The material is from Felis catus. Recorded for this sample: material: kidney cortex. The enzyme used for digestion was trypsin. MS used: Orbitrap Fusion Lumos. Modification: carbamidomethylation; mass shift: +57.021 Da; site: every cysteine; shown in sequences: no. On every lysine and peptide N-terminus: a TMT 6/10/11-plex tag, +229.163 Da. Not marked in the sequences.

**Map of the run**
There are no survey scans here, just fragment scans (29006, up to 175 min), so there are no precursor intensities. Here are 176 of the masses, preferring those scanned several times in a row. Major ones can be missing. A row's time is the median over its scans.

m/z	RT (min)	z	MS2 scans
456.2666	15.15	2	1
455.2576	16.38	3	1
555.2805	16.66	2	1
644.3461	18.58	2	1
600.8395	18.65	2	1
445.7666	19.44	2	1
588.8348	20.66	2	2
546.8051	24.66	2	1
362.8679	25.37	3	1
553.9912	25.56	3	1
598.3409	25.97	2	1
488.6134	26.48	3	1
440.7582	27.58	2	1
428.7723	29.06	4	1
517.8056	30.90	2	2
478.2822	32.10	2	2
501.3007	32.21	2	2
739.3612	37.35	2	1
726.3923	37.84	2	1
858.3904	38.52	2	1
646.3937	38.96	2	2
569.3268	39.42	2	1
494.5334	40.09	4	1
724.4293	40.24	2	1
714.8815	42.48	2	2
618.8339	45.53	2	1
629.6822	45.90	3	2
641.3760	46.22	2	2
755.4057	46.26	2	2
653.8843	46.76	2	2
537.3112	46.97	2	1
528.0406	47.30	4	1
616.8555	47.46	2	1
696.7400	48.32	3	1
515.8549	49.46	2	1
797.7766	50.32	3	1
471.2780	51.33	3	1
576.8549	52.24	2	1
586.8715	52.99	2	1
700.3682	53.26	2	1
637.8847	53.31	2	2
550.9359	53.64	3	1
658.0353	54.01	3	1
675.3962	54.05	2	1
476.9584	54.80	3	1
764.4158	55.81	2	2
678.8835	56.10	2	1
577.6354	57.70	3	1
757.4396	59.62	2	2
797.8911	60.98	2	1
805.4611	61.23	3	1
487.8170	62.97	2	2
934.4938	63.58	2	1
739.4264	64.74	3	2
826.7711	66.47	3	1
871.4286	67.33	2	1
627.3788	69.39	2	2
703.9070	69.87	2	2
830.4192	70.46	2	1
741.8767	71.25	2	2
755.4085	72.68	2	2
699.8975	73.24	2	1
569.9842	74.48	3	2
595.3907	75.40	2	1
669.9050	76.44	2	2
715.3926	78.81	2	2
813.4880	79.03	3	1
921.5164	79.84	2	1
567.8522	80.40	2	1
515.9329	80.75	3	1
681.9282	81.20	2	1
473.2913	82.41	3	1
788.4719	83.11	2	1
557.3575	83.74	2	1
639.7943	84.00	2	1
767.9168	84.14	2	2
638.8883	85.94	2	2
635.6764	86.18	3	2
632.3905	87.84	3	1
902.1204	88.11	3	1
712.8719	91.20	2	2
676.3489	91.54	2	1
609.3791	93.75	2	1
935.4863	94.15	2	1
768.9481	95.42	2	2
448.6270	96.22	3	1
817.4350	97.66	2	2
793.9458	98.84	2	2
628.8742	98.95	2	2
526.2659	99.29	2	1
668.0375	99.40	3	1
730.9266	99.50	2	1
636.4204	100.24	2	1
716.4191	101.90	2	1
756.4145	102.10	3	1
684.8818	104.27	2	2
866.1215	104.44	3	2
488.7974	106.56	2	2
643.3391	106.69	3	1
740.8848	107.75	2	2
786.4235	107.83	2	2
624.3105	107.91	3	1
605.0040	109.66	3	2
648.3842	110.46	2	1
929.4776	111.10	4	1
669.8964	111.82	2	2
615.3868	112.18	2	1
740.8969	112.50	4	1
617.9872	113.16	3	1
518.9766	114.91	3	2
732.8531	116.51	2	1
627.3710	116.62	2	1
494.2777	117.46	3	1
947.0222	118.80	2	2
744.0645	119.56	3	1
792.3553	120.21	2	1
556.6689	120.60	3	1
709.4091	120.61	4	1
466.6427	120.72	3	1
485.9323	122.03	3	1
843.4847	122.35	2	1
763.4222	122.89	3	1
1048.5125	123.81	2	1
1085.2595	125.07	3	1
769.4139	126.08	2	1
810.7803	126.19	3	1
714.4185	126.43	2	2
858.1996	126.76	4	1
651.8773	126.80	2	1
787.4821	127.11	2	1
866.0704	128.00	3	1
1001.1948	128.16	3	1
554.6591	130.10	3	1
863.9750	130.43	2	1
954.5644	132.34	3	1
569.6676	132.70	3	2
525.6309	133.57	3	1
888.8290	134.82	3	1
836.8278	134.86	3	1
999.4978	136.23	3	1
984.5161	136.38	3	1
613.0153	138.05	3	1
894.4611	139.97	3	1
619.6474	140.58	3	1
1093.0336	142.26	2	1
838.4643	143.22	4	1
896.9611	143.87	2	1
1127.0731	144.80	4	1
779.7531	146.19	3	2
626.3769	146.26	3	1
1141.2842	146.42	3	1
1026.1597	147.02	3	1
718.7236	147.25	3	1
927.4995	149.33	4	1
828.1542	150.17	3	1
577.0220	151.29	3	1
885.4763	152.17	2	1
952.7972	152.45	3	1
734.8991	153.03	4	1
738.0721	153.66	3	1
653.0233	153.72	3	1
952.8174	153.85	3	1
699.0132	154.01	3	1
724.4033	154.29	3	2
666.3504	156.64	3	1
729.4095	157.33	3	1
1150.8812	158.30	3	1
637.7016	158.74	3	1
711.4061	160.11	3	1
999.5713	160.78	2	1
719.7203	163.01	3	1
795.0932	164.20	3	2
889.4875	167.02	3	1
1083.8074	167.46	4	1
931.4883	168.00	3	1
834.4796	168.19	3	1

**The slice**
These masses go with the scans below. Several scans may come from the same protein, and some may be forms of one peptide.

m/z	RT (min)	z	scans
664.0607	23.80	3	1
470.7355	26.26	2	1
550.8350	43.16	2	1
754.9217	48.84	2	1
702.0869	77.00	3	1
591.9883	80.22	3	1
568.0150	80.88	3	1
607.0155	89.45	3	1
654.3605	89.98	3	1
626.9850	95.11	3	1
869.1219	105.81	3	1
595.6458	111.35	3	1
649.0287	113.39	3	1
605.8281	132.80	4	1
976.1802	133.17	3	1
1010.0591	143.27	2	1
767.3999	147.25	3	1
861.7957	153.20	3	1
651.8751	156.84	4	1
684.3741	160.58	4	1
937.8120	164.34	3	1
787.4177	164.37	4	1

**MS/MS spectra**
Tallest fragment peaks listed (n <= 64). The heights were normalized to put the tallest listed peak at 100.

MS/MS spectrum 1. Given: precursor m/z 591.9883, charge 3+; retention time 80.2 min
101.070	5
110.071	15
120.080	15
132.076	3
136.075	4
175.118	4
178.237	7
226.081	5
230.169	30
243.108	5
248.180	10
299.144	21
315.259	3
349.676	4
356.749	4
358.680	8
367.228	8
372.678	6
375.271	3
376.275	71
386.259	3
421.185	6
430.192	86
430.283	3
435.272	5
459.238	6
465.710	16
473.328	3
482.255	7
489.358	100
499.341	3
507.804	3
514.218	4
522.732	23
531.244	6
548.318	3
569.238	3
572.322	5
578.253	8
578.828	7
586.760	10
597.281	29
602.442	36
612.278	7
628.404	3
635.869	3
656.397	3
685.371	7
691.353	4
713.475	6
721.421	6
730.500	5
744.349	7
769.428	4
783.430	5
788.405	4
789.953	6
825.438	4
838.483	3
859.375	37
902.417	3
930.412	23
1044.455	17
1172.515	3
Best hit: HDDFDANQLLK (confidence 99%)
Fragment ions: 489.358: y2, 430.192: b5^2, 376.275: y1, 859.375: b5, 602.442: y3, 230.169: cleaved tag, 597.281: b3, 930.412: b6, 522.732: b7^2, 299.144: b3^2, 1044.455: b7, 465.710: b6^2, 110.071: imm. H, 120.080: imm. F, 586.760: b8^2, 578.253: b8-NH3^2, 367.228: b1, 744.349: b4, 482.255: b2, 421.185: b5-H2O^2, 372.678: b4^2, 713.475: y4-NH3, 101.070: imm. Q, 730.500: y4, 243.108: internal NQ, 514.218: b7-NH3^2, 1172.515: b8, 902.417: a6

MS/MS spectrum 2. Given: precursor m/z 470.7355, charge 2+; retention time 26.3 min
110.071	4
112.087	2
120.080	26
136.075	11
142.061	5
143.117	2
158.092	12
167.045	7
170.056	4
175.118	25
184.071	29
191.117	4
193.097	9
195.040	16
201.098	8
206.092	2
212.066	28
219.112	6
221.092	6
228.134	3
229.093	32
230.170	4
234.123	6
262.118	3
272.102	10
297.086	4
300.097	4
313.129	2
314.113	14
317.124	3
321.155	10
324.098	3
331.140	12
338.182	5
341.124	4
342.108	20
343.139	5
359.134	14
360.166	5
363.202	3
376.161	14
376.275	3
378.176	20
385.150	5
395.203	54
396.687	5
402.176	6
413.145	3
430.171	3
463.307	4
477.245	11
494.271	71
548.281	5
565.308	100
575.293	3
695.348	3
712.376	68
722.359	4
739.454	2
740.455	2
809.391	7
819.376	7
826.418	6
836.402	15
Best hit: not identified

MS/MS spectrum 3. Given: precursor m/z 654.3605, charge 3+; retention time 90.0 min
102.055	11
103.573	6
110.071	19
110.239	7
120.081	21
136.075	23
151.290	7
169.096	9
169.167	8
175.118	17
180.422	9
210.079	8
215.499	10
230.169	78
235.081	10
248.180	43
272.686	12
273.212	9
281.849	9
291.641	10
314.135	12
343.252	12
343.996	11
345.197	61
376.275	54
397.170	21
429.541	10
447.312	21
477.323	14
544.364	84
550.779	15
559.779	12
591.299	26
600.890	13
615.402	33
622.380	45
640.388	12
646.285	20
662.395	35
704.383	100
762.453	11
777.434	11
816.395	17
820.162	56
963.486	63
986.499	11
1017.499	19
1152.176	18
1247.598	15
Best hit: DM[Oxidation]VLPTDTEVAPAK (confidence 99%)
Fragment ions: 704.383: b4, 544.364: y3, 230.169: cleaved tag, 345.197: b1, 376.275: y1, 615.402: y4, 591.299: b3, 447.312: y2, 1247.598: b9, 640.388: b4-CH4SO, 272.686: y3^2, 314.135: internal PTD, 102.055: imm. E

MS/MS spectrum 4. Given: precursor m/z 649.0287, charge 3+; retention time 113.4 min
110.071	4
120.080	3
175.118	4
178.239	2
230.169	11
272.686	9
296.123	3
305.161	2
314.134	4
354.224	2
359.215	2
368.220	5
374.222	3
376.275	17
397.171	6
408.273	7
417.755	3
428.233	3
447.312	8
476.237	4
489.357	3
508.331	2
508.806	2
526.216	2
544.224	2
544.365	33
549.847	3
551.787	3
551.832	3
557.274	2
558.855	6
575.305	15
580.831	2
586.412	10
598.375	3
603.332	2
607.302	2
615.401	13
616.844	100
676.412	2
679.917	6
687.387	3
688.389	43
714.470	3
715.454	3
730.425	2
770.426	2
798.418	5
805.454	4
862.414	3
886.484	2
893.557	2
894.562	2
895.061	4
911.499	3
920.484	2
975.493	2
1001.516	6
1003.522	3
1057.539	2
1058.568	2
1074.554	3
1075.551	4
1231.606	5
Relative to scan 3, this peptide measures about 16.00 Da lighter. The peaks in common include scan 3's y1, y2, y3, y3^2 and y4. Shifted by that mass: scan 3's b3 to 575.305, b4 to 688.389, b9 to 1231.606.
Best hit: DMVLPTDTEVAPAK (confidence 99%)
Fragment ions: 688.389: b4, 544.365: y3, 376.275: y1, 575.305: b3, 615.401: y4, 230.169: cleaved tag, 272.686: y3^2, 447.312: y2, 1001.516: b7, 1231.606: b9, 314.134: internal PTD, 476.237: b2, 598.375: y4-NH3, 714.470: y5, 296.123: internal PTD-H2O, 544.224: internal PTDTE, 886.484: b6

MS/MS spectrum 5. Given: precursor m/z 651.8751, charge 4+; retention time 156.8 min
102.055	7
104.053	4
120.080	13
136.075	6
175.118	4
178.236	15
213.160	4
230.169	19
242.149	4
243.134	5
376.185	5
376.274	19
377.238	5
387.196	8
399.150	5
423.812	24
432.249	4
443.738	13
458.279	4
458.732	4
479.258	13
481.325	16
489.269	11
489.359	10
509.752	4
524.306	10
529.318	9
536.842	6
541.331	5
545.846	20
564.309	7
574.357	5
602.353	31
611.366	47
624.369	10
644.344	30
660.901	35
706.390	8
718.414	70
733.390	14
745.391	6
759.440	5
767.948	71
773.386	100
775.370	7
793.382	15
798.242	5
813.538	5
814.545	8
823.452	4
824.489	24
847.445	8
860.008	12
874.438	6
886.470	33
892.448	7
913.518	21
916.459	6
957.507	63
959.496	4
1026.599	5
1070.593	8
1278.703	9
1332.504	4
Best hit: DLADELALVDVMEDKLK (confidence 99%)
Fragment ions: 773.386: b5, 767.948: y9^2, 718.414: y8^2, 957.507: b7, 611.366: y6^2, 660.901: y7^2, 886.470: b6, 644.344: b4, 423.812: y3^2, 824.489: y10^2, 545.846: y5^2, 230.169: cleaved tag, 376.274: y1, 481.325: y4^2, 860.008: y11^2, 489.359: y2, 529.318: b3, 1070.593: b8, 102.055: imm. E, 745.391: a5, 536.842: y5-H2O^2, 243.134: internal EL, 759.440: y9-NH3^2, 104.053: imm. M, 458.279: b2, 213.160: internal LV

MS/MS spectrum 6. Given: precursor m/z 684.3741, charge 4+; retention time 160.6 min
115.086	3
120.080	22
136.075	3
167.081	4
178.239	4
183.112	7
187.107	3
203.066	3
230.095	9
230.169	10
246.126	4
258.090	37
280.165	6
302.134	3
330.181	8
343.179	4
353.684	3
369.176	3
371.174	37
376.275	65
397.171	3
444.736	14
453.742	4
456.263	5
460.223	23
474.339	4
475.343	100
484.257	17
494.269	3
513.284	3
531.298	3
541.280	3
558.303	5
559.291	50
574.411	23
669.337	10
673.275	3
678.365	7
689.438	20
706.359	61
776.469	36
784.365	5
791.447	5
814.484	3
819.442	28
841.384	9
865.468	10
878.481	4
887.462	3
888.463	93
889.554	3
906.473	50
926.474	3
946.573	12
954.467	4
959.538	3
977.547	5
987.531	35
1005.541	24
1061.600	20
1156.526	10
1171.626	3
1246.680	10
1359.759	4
Best hit: DDVFLSVPCILGQN[Deamidated]GISDVVK (confidence 99%)
Fragment ions: 475.343: y2, 888.463: b6-H2O, 376.275: y1, 706.359: b4, 559.291: b3, 906.473: b6, 258.090: internal PC, 371.174: internal PCI, 776.469: y5, 987.531: b7-H2O, 819.442: b5, 1005.541: b7, 460.223: b2, 574.411: y3, 120.080: imm. F, 689.438: y4, 1061.600: y8, 484.257: internal PCIL, 946.573: y7, 669.337: internal PCILGQ, 230.169: cleaved tag, 865.468: y14^2, 1246.680: y10, 230.095: internal PC-CO, 678.365: a4, 791.447: a5, 977.547: a7, 1359.759: y11, 878.481: a6, 541.280: b3-H2O, 203.066: internal SD, 187.107: internal SV, 302.134: internal SDV, 889.554: y6

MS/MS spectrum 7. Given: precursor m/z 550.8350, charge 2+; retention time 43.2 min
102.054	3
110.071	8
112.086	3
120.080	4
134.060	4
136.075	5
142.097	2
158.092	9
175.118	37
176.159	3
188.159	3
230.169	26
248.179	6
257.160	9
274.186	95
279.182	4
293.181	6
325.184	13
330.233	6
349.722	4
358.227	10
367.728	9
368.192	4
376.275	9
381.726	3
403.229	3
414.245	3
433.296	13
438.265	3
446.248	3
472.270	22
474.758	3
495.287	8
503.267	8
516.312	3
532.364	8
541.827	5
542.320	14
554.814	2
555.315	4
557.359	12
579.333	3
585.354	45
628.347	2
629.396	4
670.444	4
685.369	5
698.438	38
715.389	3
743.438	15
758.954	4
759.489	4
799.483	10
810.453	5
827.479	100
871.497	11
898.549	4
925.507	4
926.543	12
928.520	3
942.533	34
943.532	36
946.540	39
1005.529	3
Best hit: QNLIEVR (confidence 99%)
Fragment ions: 827.479: b5, 274.186: y2, 585.354: b3, 698.438: b4, 175.118: y1, 230.169: cleaved tag, 472.270: b2, 743.438: y6, 542.320: p-NH3^2, 557.359: a3, 926.543: b6, 358.227: b1, 799.483: a5, 158.092: y1-NH3, 257.160: y2-NH3, 330.233: a1, 541.827: p-H2O^2, 810.453: b5-NH3, 898.549: a6, 670.444: a4, 629.396: y5, 516.312: y4, 102.054: imm. E, 403.229: y3, 112.086: imm. R-NH3

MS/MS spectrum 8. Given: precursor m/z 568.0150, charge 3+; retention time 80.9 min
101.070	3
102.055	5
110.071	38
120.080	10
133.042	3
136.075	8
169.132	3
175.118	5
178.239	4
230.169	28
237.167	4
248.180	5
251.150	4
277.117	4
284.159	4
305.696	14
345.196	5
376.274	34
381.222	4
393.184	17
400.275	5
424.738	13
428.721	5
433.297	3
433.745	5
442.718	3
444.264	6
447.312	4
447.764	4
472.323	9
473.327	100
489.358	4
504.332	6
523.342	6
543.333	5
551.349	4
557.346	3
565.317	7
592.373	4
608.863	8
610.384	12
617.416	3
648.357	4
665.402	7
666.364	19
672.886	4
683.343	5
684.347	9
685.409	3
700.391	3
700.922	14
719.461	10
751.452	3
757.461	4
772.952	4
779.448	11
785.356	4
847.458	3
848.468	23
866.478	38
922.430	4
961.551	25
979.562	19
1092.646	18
Best hit: ATYTISIIHPK (confidence 99%)
Fragment ions: 473.327: y2, 110.071: imm. H, 866.478: b6, 376.274: y1, 230.169: cleaved tag, 961.551: b7-H2O, 848.468: b6-H2O, 666.364: b4, 979.562: b7, 1092.646: b8, 305.696: y3^2, 610.384: y3, 779.448: b5, 136.075: imm. Y, 565.317: b3, 592.373: y3-H2O, 237.167: y2^2, 251.150: internal IH, 648.357: b4-H2O, 751.452: a5

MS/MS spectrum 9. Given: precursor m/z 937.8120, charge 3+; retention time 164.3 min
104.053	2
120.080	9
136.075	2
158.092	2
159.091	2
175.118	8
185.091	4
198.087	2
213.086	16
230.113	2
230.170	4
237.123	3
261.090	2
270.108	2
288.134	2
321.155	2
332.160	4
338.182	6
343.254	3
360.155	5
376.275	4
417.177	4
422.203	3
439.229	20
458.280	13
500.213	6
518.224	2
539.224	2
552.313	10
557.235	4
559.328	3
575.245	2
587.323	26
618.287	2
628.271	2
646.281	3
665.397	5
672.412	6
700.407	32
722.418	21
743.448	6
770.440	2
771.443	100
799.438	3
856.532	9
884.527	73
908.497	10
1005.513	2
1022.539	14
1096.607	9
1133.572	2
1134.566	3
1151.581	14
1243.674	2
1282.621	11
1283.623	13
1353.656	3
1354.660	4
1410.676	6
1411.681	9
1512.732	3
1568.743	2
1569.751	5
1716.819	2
Best hit: LDEIAIPDFGTGAMENWGLITYR (confidence 99%)
Fragment ions: 771.443: b5, 884.527: b6, 700.407: b4, 587.323: b3, 722.418: y6, 439.229: y3, 213.086: internal PD, 1022.539: y8, 1151.581: y9, 1283.623: y10 iso1, 458.280: b2, 1282.621: y10, 552.313: y4, 908.497: y7, 120.080: imm. F, 1411.681: y12 iso1, 856.532: a6, 1096.607: b8, 175.118: y1, 1410.676: y12, 338.182: y2, 743.448: a5, 672.412: a4, 360.155: internal PDF, 665.397: y5, 1354.660: y11 iso1, 230.170: cleaved tag, 417.177: internal PDFG, 185.091: internal PD-CO, 559.328: a3, 1353.656: y11, 343.254: b1, 422.203: y3-NH3, 1134.566: y9-NH3, 1568.743: y14, 321.155: y2-NH3, 261.090: internal ME, 104.053: imm. M, 230.113: internal TGA, 159.091: imm. W, 1005.513: y8-NH3, 1243.674: b9, 1133.572: y9-H2O, 158.092: y1-NH3, 518.224: internal PDFGT, 136.075: imm. Y, 575.245: internal PDFGTG

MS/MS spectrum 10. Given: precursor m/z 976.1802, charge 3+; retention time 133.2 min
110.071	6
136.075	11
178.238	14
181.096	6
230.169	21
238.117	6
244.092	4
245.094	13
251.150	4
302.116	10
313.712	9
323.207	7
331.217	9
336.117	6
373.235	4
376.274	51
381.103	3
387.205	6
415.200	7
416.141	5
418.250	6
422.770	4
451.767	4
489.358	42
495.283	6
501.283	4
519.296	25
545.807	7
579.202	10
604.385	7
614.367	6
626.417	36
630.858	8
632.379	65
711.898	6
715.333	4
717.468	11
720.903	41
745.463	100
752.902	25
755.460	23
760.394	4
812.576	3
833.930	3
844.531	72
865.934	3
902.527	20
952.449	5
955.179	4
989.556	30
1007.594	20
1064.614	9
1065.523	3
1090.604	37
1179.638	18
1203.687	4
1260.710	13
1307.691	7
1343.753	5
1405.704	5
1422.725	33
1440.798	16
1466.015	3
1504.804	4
Best hit: TSTLIVYGDQDPM[Oxidation]GLTSFEHLK (confidence 99%)
Fragment ions: 745.463: b5, 844.531: b6, 632.379: b4, 376.274: y1, 489.358: y2, 720.903: y11-CH4SO^2, 1090.604: y7, 626.417: y3, 1422.725: b11, 989.556: y6, 519.296: b3, 752.902: y11^2, 755.460: y4, 230.169: cleaved tag, 902.527: y5, 1007.594: b7, 1179.638: b9, 1440.798: y11-CH4SO, 1260.710: y9, 245.094: internal PM[Oxidation], 136.075: imm. Y, 717.468: a5, 302.116: internal PM[Oxidation]G, 1064.614: b8, 331.217: b1, 313.712: y3^2, 630.858: y9^2, 545.807: y7^2, 415.200: internal PM[Oxidation]GL, 1307.691: b10, 604.385: a4, 495.283: y6^2, 336.117: internal YGD, 110.071: imm. H, 418.250: b2, 614.367: b4-H2O, 416.141: internal GDQD, 1405.704: b11-NH3, 1343.753: y10-CH4SO, 1203.687: y8, 501.283: b3-H2O, 244.092: internal DQ, 251.150: internal HL, 1504.804: y11, 451.767: y5^2, 865.934: y13-NH3^2

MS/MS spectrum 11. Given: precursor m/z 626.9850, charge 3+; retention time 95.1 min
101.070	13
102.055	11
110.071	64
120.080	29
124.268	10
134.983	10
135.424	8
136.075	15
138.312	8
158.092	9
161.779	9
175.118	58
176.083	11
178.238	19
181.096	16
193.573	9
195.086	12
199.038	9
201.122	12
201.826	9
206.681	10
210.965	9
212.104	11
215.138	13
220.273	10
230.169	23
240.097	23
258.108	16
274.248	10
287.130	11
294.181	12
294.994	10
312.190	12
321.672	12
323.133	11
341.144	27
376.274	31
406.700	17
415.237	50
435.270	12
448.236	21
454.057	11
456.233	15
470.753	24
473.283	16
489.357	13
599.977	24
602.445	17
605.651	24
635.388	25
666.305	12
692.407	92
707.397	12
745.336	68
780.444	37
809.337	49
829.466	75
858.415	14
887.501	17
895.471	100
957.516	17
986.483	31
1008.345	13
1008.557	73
Best hit: GEM[Oxidation]MDLQHGSLFLR (confidence 60%) / GEMM[Oxidation]DLQHGSLFLR (confidence 40%)
The fragments leave the site open.
Fragment ions, assuming the first: 692.407: y6, 829.466: y7, 745.336: b5-CH4SO, 110.071: imm. H, 175.118: y1, 415.237: y7^2, 809.337: b5, 986.483: b7-CH4SO, 120.080: imm. F, 635.388: y5, 605.651: p-CH4SO^3, 470.753: y8-NH3^2, 230.169: cleaved tag, 957.516: y8, 858.415: b6-CH4SO, 101.070: imm. Q, 435.270: y3, 666.305: b10^2, 102.055: imm. E, 158.092: y1-NH3

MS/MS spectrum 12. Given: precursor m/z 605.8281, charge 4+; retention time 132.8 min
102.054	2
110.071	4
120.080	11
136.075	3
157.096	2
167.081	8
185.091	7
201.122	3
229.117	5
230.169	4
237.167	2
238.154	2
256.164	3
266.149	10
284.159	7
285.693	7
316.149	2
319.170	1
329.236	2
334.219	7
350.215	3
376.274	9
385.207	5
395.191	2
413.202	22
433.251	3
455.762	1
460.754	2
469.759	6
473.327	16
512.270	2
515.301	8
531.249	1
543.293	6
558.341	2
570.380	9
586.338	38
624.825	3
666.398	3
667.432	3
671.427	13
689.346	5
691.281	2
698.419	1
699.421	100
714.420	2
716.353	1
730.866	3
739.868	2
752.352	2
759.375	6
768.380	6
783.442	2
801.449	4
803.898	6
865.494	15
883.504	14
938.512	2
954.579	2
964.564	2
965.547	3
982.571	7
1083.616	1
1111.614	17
Best hit: EELLSHFYETGAFPPPK (confidence 99%)
Fragment ions: 473.327: y2, 120.080: imm. F, 570.380: y3, 376.274: y1, 334.219: y4^2, 285.693: y3^2, 759.375: b11-H2O^2, 469.759: b6^2, 543.293: b7^2, 768.380: b11^2, 803.898: b12^2, 689.346: b9^2, 230.169: cleaved tag, 801.449: b5, 110.071: imm. H, 730.866: b10-H2O^2, 667.432: y4, 136.075: imm. Y, 624.825: b8^2, 739.868: b10^2, 102.054: imm. E, 714.420: b4, 938.512: b6, 783.442: b5-H2O, 237.167: y2^2, 460.754: b6-H2O^2

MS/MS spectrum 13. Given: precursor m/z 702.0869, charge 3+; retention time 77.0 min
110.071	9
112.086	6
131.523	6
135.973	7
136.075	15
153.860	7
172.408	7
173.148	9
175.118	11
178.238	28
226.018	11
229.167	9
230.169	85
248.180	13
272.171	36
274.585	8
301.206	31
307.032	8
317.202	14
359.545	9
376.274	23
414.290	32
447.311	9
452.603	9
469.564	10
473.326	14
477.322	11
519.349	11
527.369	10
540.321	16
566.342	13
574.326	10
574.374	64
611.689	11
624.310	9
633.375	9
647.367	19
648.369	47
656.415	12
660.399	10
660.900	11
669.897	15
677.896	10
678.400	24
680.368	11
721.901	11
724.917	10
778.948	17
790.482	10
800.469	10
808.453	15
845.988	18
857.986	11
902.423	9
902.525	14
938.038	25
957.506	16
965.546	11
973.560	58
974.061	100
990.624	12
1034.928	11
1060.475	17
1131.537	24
Best hit: AIIEEGDKEIATK (confidence 99%)
Fragment ions: 230.169: cleaved tag, 574.374: y6^2, 414.290: b2, 301.206: b1, 376.274: y1, 845.988: y11^2, 778.948: b10^2, 957.506: b7, 902.525: y12^2, 656.415: b4, 660.900: y8^2 iso1, 477.322: y2, 527.369: b3, 660.399: y8^2, 724.917: y9^2, 790.482: y5

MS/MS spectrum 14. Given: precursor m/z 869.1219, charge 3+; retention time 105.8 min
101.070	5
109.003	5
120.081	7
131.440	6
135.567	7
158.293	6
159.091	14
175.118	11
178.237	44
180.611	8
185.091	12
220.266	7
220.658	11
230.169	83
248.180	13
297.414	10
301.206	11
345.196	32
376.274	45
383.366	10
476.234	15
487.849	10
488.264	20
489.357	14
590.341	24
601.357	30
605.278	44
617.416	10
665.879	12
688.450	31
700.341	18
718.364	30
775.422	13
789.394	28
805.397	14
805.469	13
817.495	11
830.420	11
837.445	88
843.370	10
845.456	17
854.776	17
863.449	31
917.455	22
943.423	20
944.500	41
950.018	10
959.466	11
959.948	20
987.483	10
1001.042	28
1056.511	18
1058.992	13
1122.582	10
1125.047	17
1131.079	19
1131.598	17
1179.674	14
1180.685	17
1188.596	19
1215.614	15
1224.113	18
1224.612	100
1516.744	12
Best hit: DMEIAQTQEEVREEAQLK (confidence 99%)
Fragment ions: 230.169: cleaved tag, 376.274: y1, 605.278: b3, 944.500: y14^2, 345.196: b1, 688.450: y4, 863.449: p-NH3^3, 601.357: y8^2, 718.364: b4, 1001.042: y15^2, 789.394: b5, 917.455: b6, 1131.079: y17^2, 476.234: b2, 489.357: y2, 1058.992: b16^2, 665.879: y9^2, 817.495: y5, 830.420: b12^2, 617.416: y3, 101.070: imm. Q

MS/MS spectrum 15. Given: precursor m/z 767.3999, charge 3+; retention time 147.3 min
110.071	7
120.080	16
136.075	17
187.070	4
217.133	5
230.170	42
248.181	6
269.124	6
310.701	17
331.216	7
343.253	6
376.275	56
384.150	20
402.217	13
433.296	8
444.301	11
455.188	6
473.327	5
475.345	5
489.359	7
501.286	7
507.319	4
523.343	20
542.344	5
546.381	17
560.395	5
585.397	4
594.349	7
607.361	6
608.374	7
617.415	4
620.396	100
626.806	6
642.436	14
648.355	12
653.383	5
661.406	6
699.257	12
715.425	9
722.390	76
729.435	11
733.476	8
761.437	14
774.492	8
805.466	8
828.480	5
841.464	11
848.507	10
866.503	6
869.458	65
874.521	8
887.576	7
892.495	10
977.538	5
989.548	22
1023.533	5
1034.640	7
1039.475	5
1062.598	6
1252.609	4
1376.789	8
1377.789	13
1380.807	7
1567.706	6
Best hit: not identified
Several fragments fit a peptide of similar m/z: GDVFLLDLGK, 2+, precursor 767.97. Ions: 376.275: y1, 402.217: b2, 433.296: y2, 501.286: b3, 546.381: y3, 648.355: b4, 661.406: y4, 761.437: b5, 774.492: y5, 874.521: b6, 887.576: y6, 989.548: b7, 1034.640: y7

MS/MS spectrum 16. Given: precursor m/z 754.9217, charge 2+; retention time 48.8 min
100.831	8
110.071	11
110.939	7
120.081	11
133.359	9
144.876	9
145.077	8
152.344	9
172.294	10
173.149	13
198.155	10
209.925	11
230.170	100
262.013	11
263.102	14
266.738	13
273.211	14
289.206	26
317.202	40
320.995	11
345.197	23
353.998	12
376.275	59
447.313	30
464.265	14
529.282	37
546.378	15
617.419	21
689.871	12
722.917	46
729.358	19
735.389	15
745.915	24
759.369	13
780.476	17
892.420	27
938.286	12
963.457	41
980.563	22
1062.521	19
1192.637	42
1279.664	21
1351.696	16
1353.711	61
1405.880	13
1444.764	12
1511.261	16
Best hit: SPDEAYAVAK (confidence 99%)
Fragment ions: 230.170: cleaved tag, 376.275: y1, 1192.637: y9, 963.457: b7, 317.202: b1, 529.282: b3, 447.313: y2, 892.420: b6, 289.206: a1, 745.915: p-H2O^2, 980.563: y7, 617.419: y4, 729.358: b5, 1062.521: b8, 780.476: y5, 546.378: y3

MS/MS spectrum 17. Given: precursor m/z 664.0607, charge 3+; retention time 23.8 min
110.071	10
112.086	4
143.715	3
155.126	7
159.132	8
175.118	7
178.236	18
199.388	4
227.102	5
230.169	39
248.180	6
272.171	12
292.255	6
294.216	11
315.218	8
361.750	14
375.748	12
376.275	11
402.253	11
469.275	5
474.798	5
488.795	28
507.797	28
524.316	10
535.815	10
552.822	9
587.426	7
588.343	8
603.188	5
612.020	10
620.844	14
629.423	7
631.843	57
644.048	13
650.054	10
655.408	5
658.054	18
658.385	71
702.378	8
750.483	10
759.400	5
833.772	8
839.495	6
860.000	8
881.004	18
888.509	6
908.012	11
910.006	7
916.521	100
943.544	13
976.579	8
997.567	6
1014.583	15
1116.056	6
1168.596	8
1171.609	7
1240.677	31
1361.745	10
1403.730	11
Best hit: KYPEAGAGEKPR (confidence 99%)
Fragment ions: 658.385: p-NH3^3, 230.169: cleaved tag, 1240.677: y10, 488.795: b4^2, 507.797: y8^2, 658.054: p-H2O^3, 1014.583: y8, 620.844: y10^2, 943.544: y7, 375.748: b2^2, 272.171: y2, 294.216: b1^2, 1403.730: y11, 524.316: b5^2, 1361.745: b9, 750.483: b2, 552.822: b6^2, 976.579: b4, 860.000: b10^2, 315.218: y3^2, 702.378: y11^2, 588.343: b7^2, 587.426: b1, 629.423: y3, 175.118: y1, 997.567: y8-NH3, 227.102: internal PE, 112.086: imm. R-NH3

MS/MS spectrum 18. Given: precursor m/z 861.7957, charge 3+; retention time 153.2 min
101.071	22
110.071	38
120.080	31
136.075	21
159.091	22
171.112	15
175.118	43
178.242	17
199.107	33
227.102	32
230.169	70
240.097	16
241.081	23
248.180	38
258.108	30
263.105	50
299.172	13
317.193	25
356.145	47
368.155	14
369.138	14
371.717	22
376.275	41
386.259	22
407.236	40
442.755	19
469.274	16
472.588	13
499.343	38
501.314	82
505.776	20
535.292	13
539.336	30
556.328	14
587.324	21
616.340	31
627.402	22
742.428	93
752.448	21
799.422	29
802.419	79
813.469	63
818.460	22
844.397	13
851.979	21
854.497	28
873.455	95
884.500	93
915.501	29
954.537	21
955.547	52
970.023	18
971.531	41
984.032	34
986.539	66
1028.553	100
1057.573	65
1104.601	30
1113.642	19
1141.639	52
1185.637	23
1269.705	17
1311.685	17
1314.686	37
Best hit: VGLQDAASGLQEQALAWDALAAR (confidence 99%)
Fragment ions: 1028.553: b9, 873.455: y8, 742.428: b5, 884.500: b7, 501.314: y5, 802.419: y7, 230.169: cleaved tag, 986.539: y9, 1057.573: y10, 813.469: b6, 1141.639: b10, 175.118: y1, 971.531: b8, 499.343: b3, 1314.686: y12, 616.340: y6, 258.108: internal QE, 317.193: y3, 1185.637: y11, 386.259: b2, 101.071: imm. Q, 159.091: imm. W, 627.402: b4, 1113.642: a10, 1269.705: b11, 240.097: internal QE-H2O, 171.112: internal GL, 299.172: internal GLQ

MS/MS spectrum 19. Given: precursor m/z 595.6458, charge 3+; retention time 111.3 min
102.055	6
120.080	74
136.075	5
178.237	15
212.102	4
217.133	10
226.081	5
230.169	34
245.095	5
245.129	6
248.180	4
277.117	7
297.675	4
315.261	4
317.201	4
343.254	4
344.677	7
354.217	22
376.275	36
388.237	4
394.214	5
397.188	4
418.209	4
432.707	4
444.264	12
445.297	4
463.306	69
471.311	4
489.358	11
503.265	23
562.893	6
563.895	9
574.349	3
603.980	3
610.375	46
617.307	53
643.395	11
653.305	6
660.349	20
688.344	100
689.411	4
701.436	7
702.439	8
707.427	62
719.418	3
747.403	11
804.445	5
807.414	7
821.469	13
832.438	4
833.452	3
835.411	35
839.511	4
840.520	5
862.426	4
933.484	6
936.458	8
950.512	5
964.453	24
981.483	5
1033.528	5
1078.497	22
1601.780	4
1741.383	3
Best hit: SADNAFENPFSK (confidence 99%)
Fragment ions: 688.344: b5, 120.080: imm. F, 463.306: y2, 707.427: y4, 617.307: b4, 610.375: y3, 376.275: y1, 835.411: b6, 230.169: cleaved tag, 964.453: b7, 503.265: b3, 1078.497: b8, 354.217: y4^2, 660.349: a5, 821.469: y5, 217.133: internal PF-CO, 936.458: a7, 277.117: internal FE, 807.414: a6, 245.129: internal PF, 102.055: imm. E, 933.484: y6-NH3, 950.512: y6, 804.445: y5-NH3, 388.237: b2, 445.297: y2-H2O, 689.411: y4-H2O, 317.201: b1, 212.102: internal NP

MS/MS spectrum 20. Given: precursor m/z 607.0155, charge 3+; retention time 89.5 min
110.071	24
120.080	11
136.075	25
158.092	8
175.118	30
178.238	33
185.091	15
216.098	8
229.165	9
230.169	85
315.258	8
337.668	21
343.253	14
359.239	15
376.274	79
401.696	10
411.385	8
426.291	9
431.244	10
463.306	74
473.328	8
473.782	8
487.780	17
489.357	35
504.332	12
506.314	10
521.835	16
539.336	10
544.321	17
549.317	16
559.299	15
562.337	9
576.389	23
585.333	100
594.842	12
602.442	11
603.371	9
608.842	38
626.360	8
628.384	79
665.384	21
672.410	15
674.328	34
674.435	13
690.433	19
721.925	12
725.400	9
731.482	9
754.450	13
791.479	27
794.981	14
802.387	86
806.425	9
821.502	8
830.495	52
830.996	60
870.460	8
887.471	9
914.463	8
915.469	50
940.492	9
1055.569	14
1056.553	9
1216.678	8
Best hit: SNQDQILTNLSK (confidence 99%)
Fragment ions: 802.387: b5, 230.169: cleaved tag, 376.274: y1, 463.306: y2, 915.469: b6, 674.328: b4, 791.479: y5, 576.389: y3, 690.433: y4, 559.299: b3, 431.244: b2, 887.471: a6
Probably mixed in: ILGDPEALR, 2+, precursor 606.86. Ions: 175.118: y1, 359.239: y3, 585.333: y5, 628.384: b4, 870.460: y8

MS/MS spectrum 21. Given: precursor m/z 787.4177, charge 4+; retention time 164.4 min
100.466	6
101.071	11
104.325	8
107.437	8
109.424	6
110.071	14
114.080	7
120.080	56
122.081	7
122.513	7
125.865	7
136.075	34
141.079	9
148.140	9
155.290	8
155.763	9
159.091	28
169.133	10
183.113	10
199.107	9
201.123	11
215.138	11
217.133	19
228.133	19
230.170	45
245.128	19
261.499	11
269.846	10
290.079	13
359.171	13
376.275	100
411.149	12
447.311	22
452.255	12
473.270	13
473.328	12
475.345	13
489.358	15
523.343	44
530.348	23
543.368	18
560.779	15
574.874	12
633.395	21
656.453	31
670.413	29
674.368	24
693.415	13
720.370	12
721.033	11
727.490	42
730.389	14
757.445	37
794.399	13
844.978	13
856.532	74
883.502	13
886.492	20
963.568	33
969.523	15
Best hit: IVTIAEPFN[Deamidated]TELQLWQM[Oxidation]ESFFK (confidence 65%) / IVTIAEPFNTELQ[Deamidated]LWQM[Oxidation]ESFFK (confidence 15%) / IVTIAEPFNTELQLWQ[Deamidated]M[Oxidation]ESFFK (confidence 10%)
Fragment ions, assuming the first: 376.275: y1, 856.532: b6, 120.080: imm. F, 230.170: cleaved tag, 523.343: y2, 727.490: b5, 757.445: y4, 656.453: b4, 670.413: y3, 159.091: imm. W, 886.492: y5, 217.133: internal PF-CO, 245.128: internal PF, 543.368: b3, 969.523: y6-CH4SO, 215.138: internal TI, 101.071: imm. Q, 201.123: internal VT, 183.113: internal VT-H2O

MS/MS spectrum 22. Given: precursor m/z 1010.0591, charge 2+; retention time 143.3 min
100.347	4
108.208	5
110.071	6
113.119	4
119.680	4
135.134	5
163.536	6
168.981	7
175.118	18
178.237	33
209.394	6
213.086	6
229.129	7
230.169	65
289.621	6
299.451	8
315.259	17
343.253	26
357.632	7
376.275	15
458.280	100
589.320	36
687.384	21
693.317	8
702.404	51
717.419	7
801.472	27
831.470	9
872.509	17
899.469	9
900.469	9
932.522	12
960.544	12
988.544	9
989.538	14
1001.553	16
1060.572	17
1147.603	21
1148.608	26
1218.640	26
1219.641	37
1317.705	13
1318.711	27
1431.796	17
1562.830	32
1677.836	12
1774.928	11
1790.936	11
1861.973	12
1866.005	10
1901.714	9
Best hit: LDMLVASAGTGGTITGVAR (confidence 99%)
Fragment ions: 458.280: b2, 230.169: cleaved tag, 702.404: b4, 1219.641: y14 iso1, 589.320: b3, 801.472: b5, 343.253: b1, 1148.608: y13 iso1, 1218.640: y14, 1147.603: y13, 175.118: y1, 872.509: b6, 315.259: a1, 1060.572: y12, 989.538: y11, 1317.705: y15, 932.522: y10, 831.470: y9, 229.129: y2-NH3, 717.419: y7

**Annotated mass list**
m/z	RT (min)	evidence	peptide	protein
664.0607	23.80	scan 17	KYPEAGAGEKPR	ENPEP
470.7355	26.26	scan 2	unassigned	-
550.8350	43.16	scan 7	QNLIEVR	CBLIF
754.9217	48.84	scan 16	SPDEAYAVAK	SUCLA2
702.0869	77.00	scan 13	AIIEEGDKEIATK	DNAJC13
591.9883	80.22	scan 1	HDDFDANQLLK	DAB2
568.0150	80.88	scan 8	ATYTISIIHPK	ENPEP
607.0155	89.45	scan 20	SNQDQILTNLSK	PCOLCE
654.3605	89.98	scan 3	DM[Oxidation]VLPTDTEVAPAK	MAP4
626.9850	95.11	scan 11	GEM[Oxidation]MDLQHGSLFLR (site uncertain)	LDHA
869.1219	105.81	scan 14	DMEIAQTQEEVREEAQLK	MAP4
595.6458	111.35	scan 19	SADNAFENPFSK	DAB2
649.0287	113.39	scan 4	DMVLPTDTEVAPAK	MAP4
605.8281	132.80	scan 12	EELLSHFYETGAFPPPK	LPGAT1
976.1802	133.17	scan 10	TSTLIVYGDQDPM[Oxidation]GLTSFEHLK	ABHD14B
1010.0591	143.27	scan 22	LDMLVASAGTGGTITGVAR	CBS
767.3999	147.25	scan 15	unassigned	-
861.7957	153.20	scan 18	VGLQDAASGLQEQALAWDALAAR	MMRN2
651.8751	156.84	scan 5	DLADELALVDVMEDKLK	LDHA
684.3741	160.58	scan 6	DDVFLSVPCILGQN[Deamidated]GISDVVK	LDHA
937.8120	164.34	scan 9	LDEIAIPDFGTGAMENWGLITYR	ENPEP
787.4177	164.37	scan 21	IVTIAEPFN[Deamidated]TELQLWQM[Oxidation]ESFFK (uncertain)	ENPEP

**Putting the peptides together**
- Scans 1 and 19: 2 peptides of PID domain-containing protein (DAB2, A0ABI8A4X8). These scans cover residues 699-709 and 729-740 of its 769 residues.
- Scans 3, 4 and 14: 2 peptides of Microtubule-associated protein (MAP4, A0ABI8AQL9). These scans cover residues 336-349 and 574-591 of its 1134 residues.
- Scans 5, 6 and 11: 3 peptides of L-lactate dehydrogenase (LDHA, A0ABI7YCM0). These scans cover residues 72-102 and 314-334 of its 361 residues.
- Scans 8, 9, 17 and 21: 4 peptides of Aminopeptidase (ENPEP, A0ABI7YXB6). These scans cover residues 236-246, 341-363 and 887-920 of its 952 residues.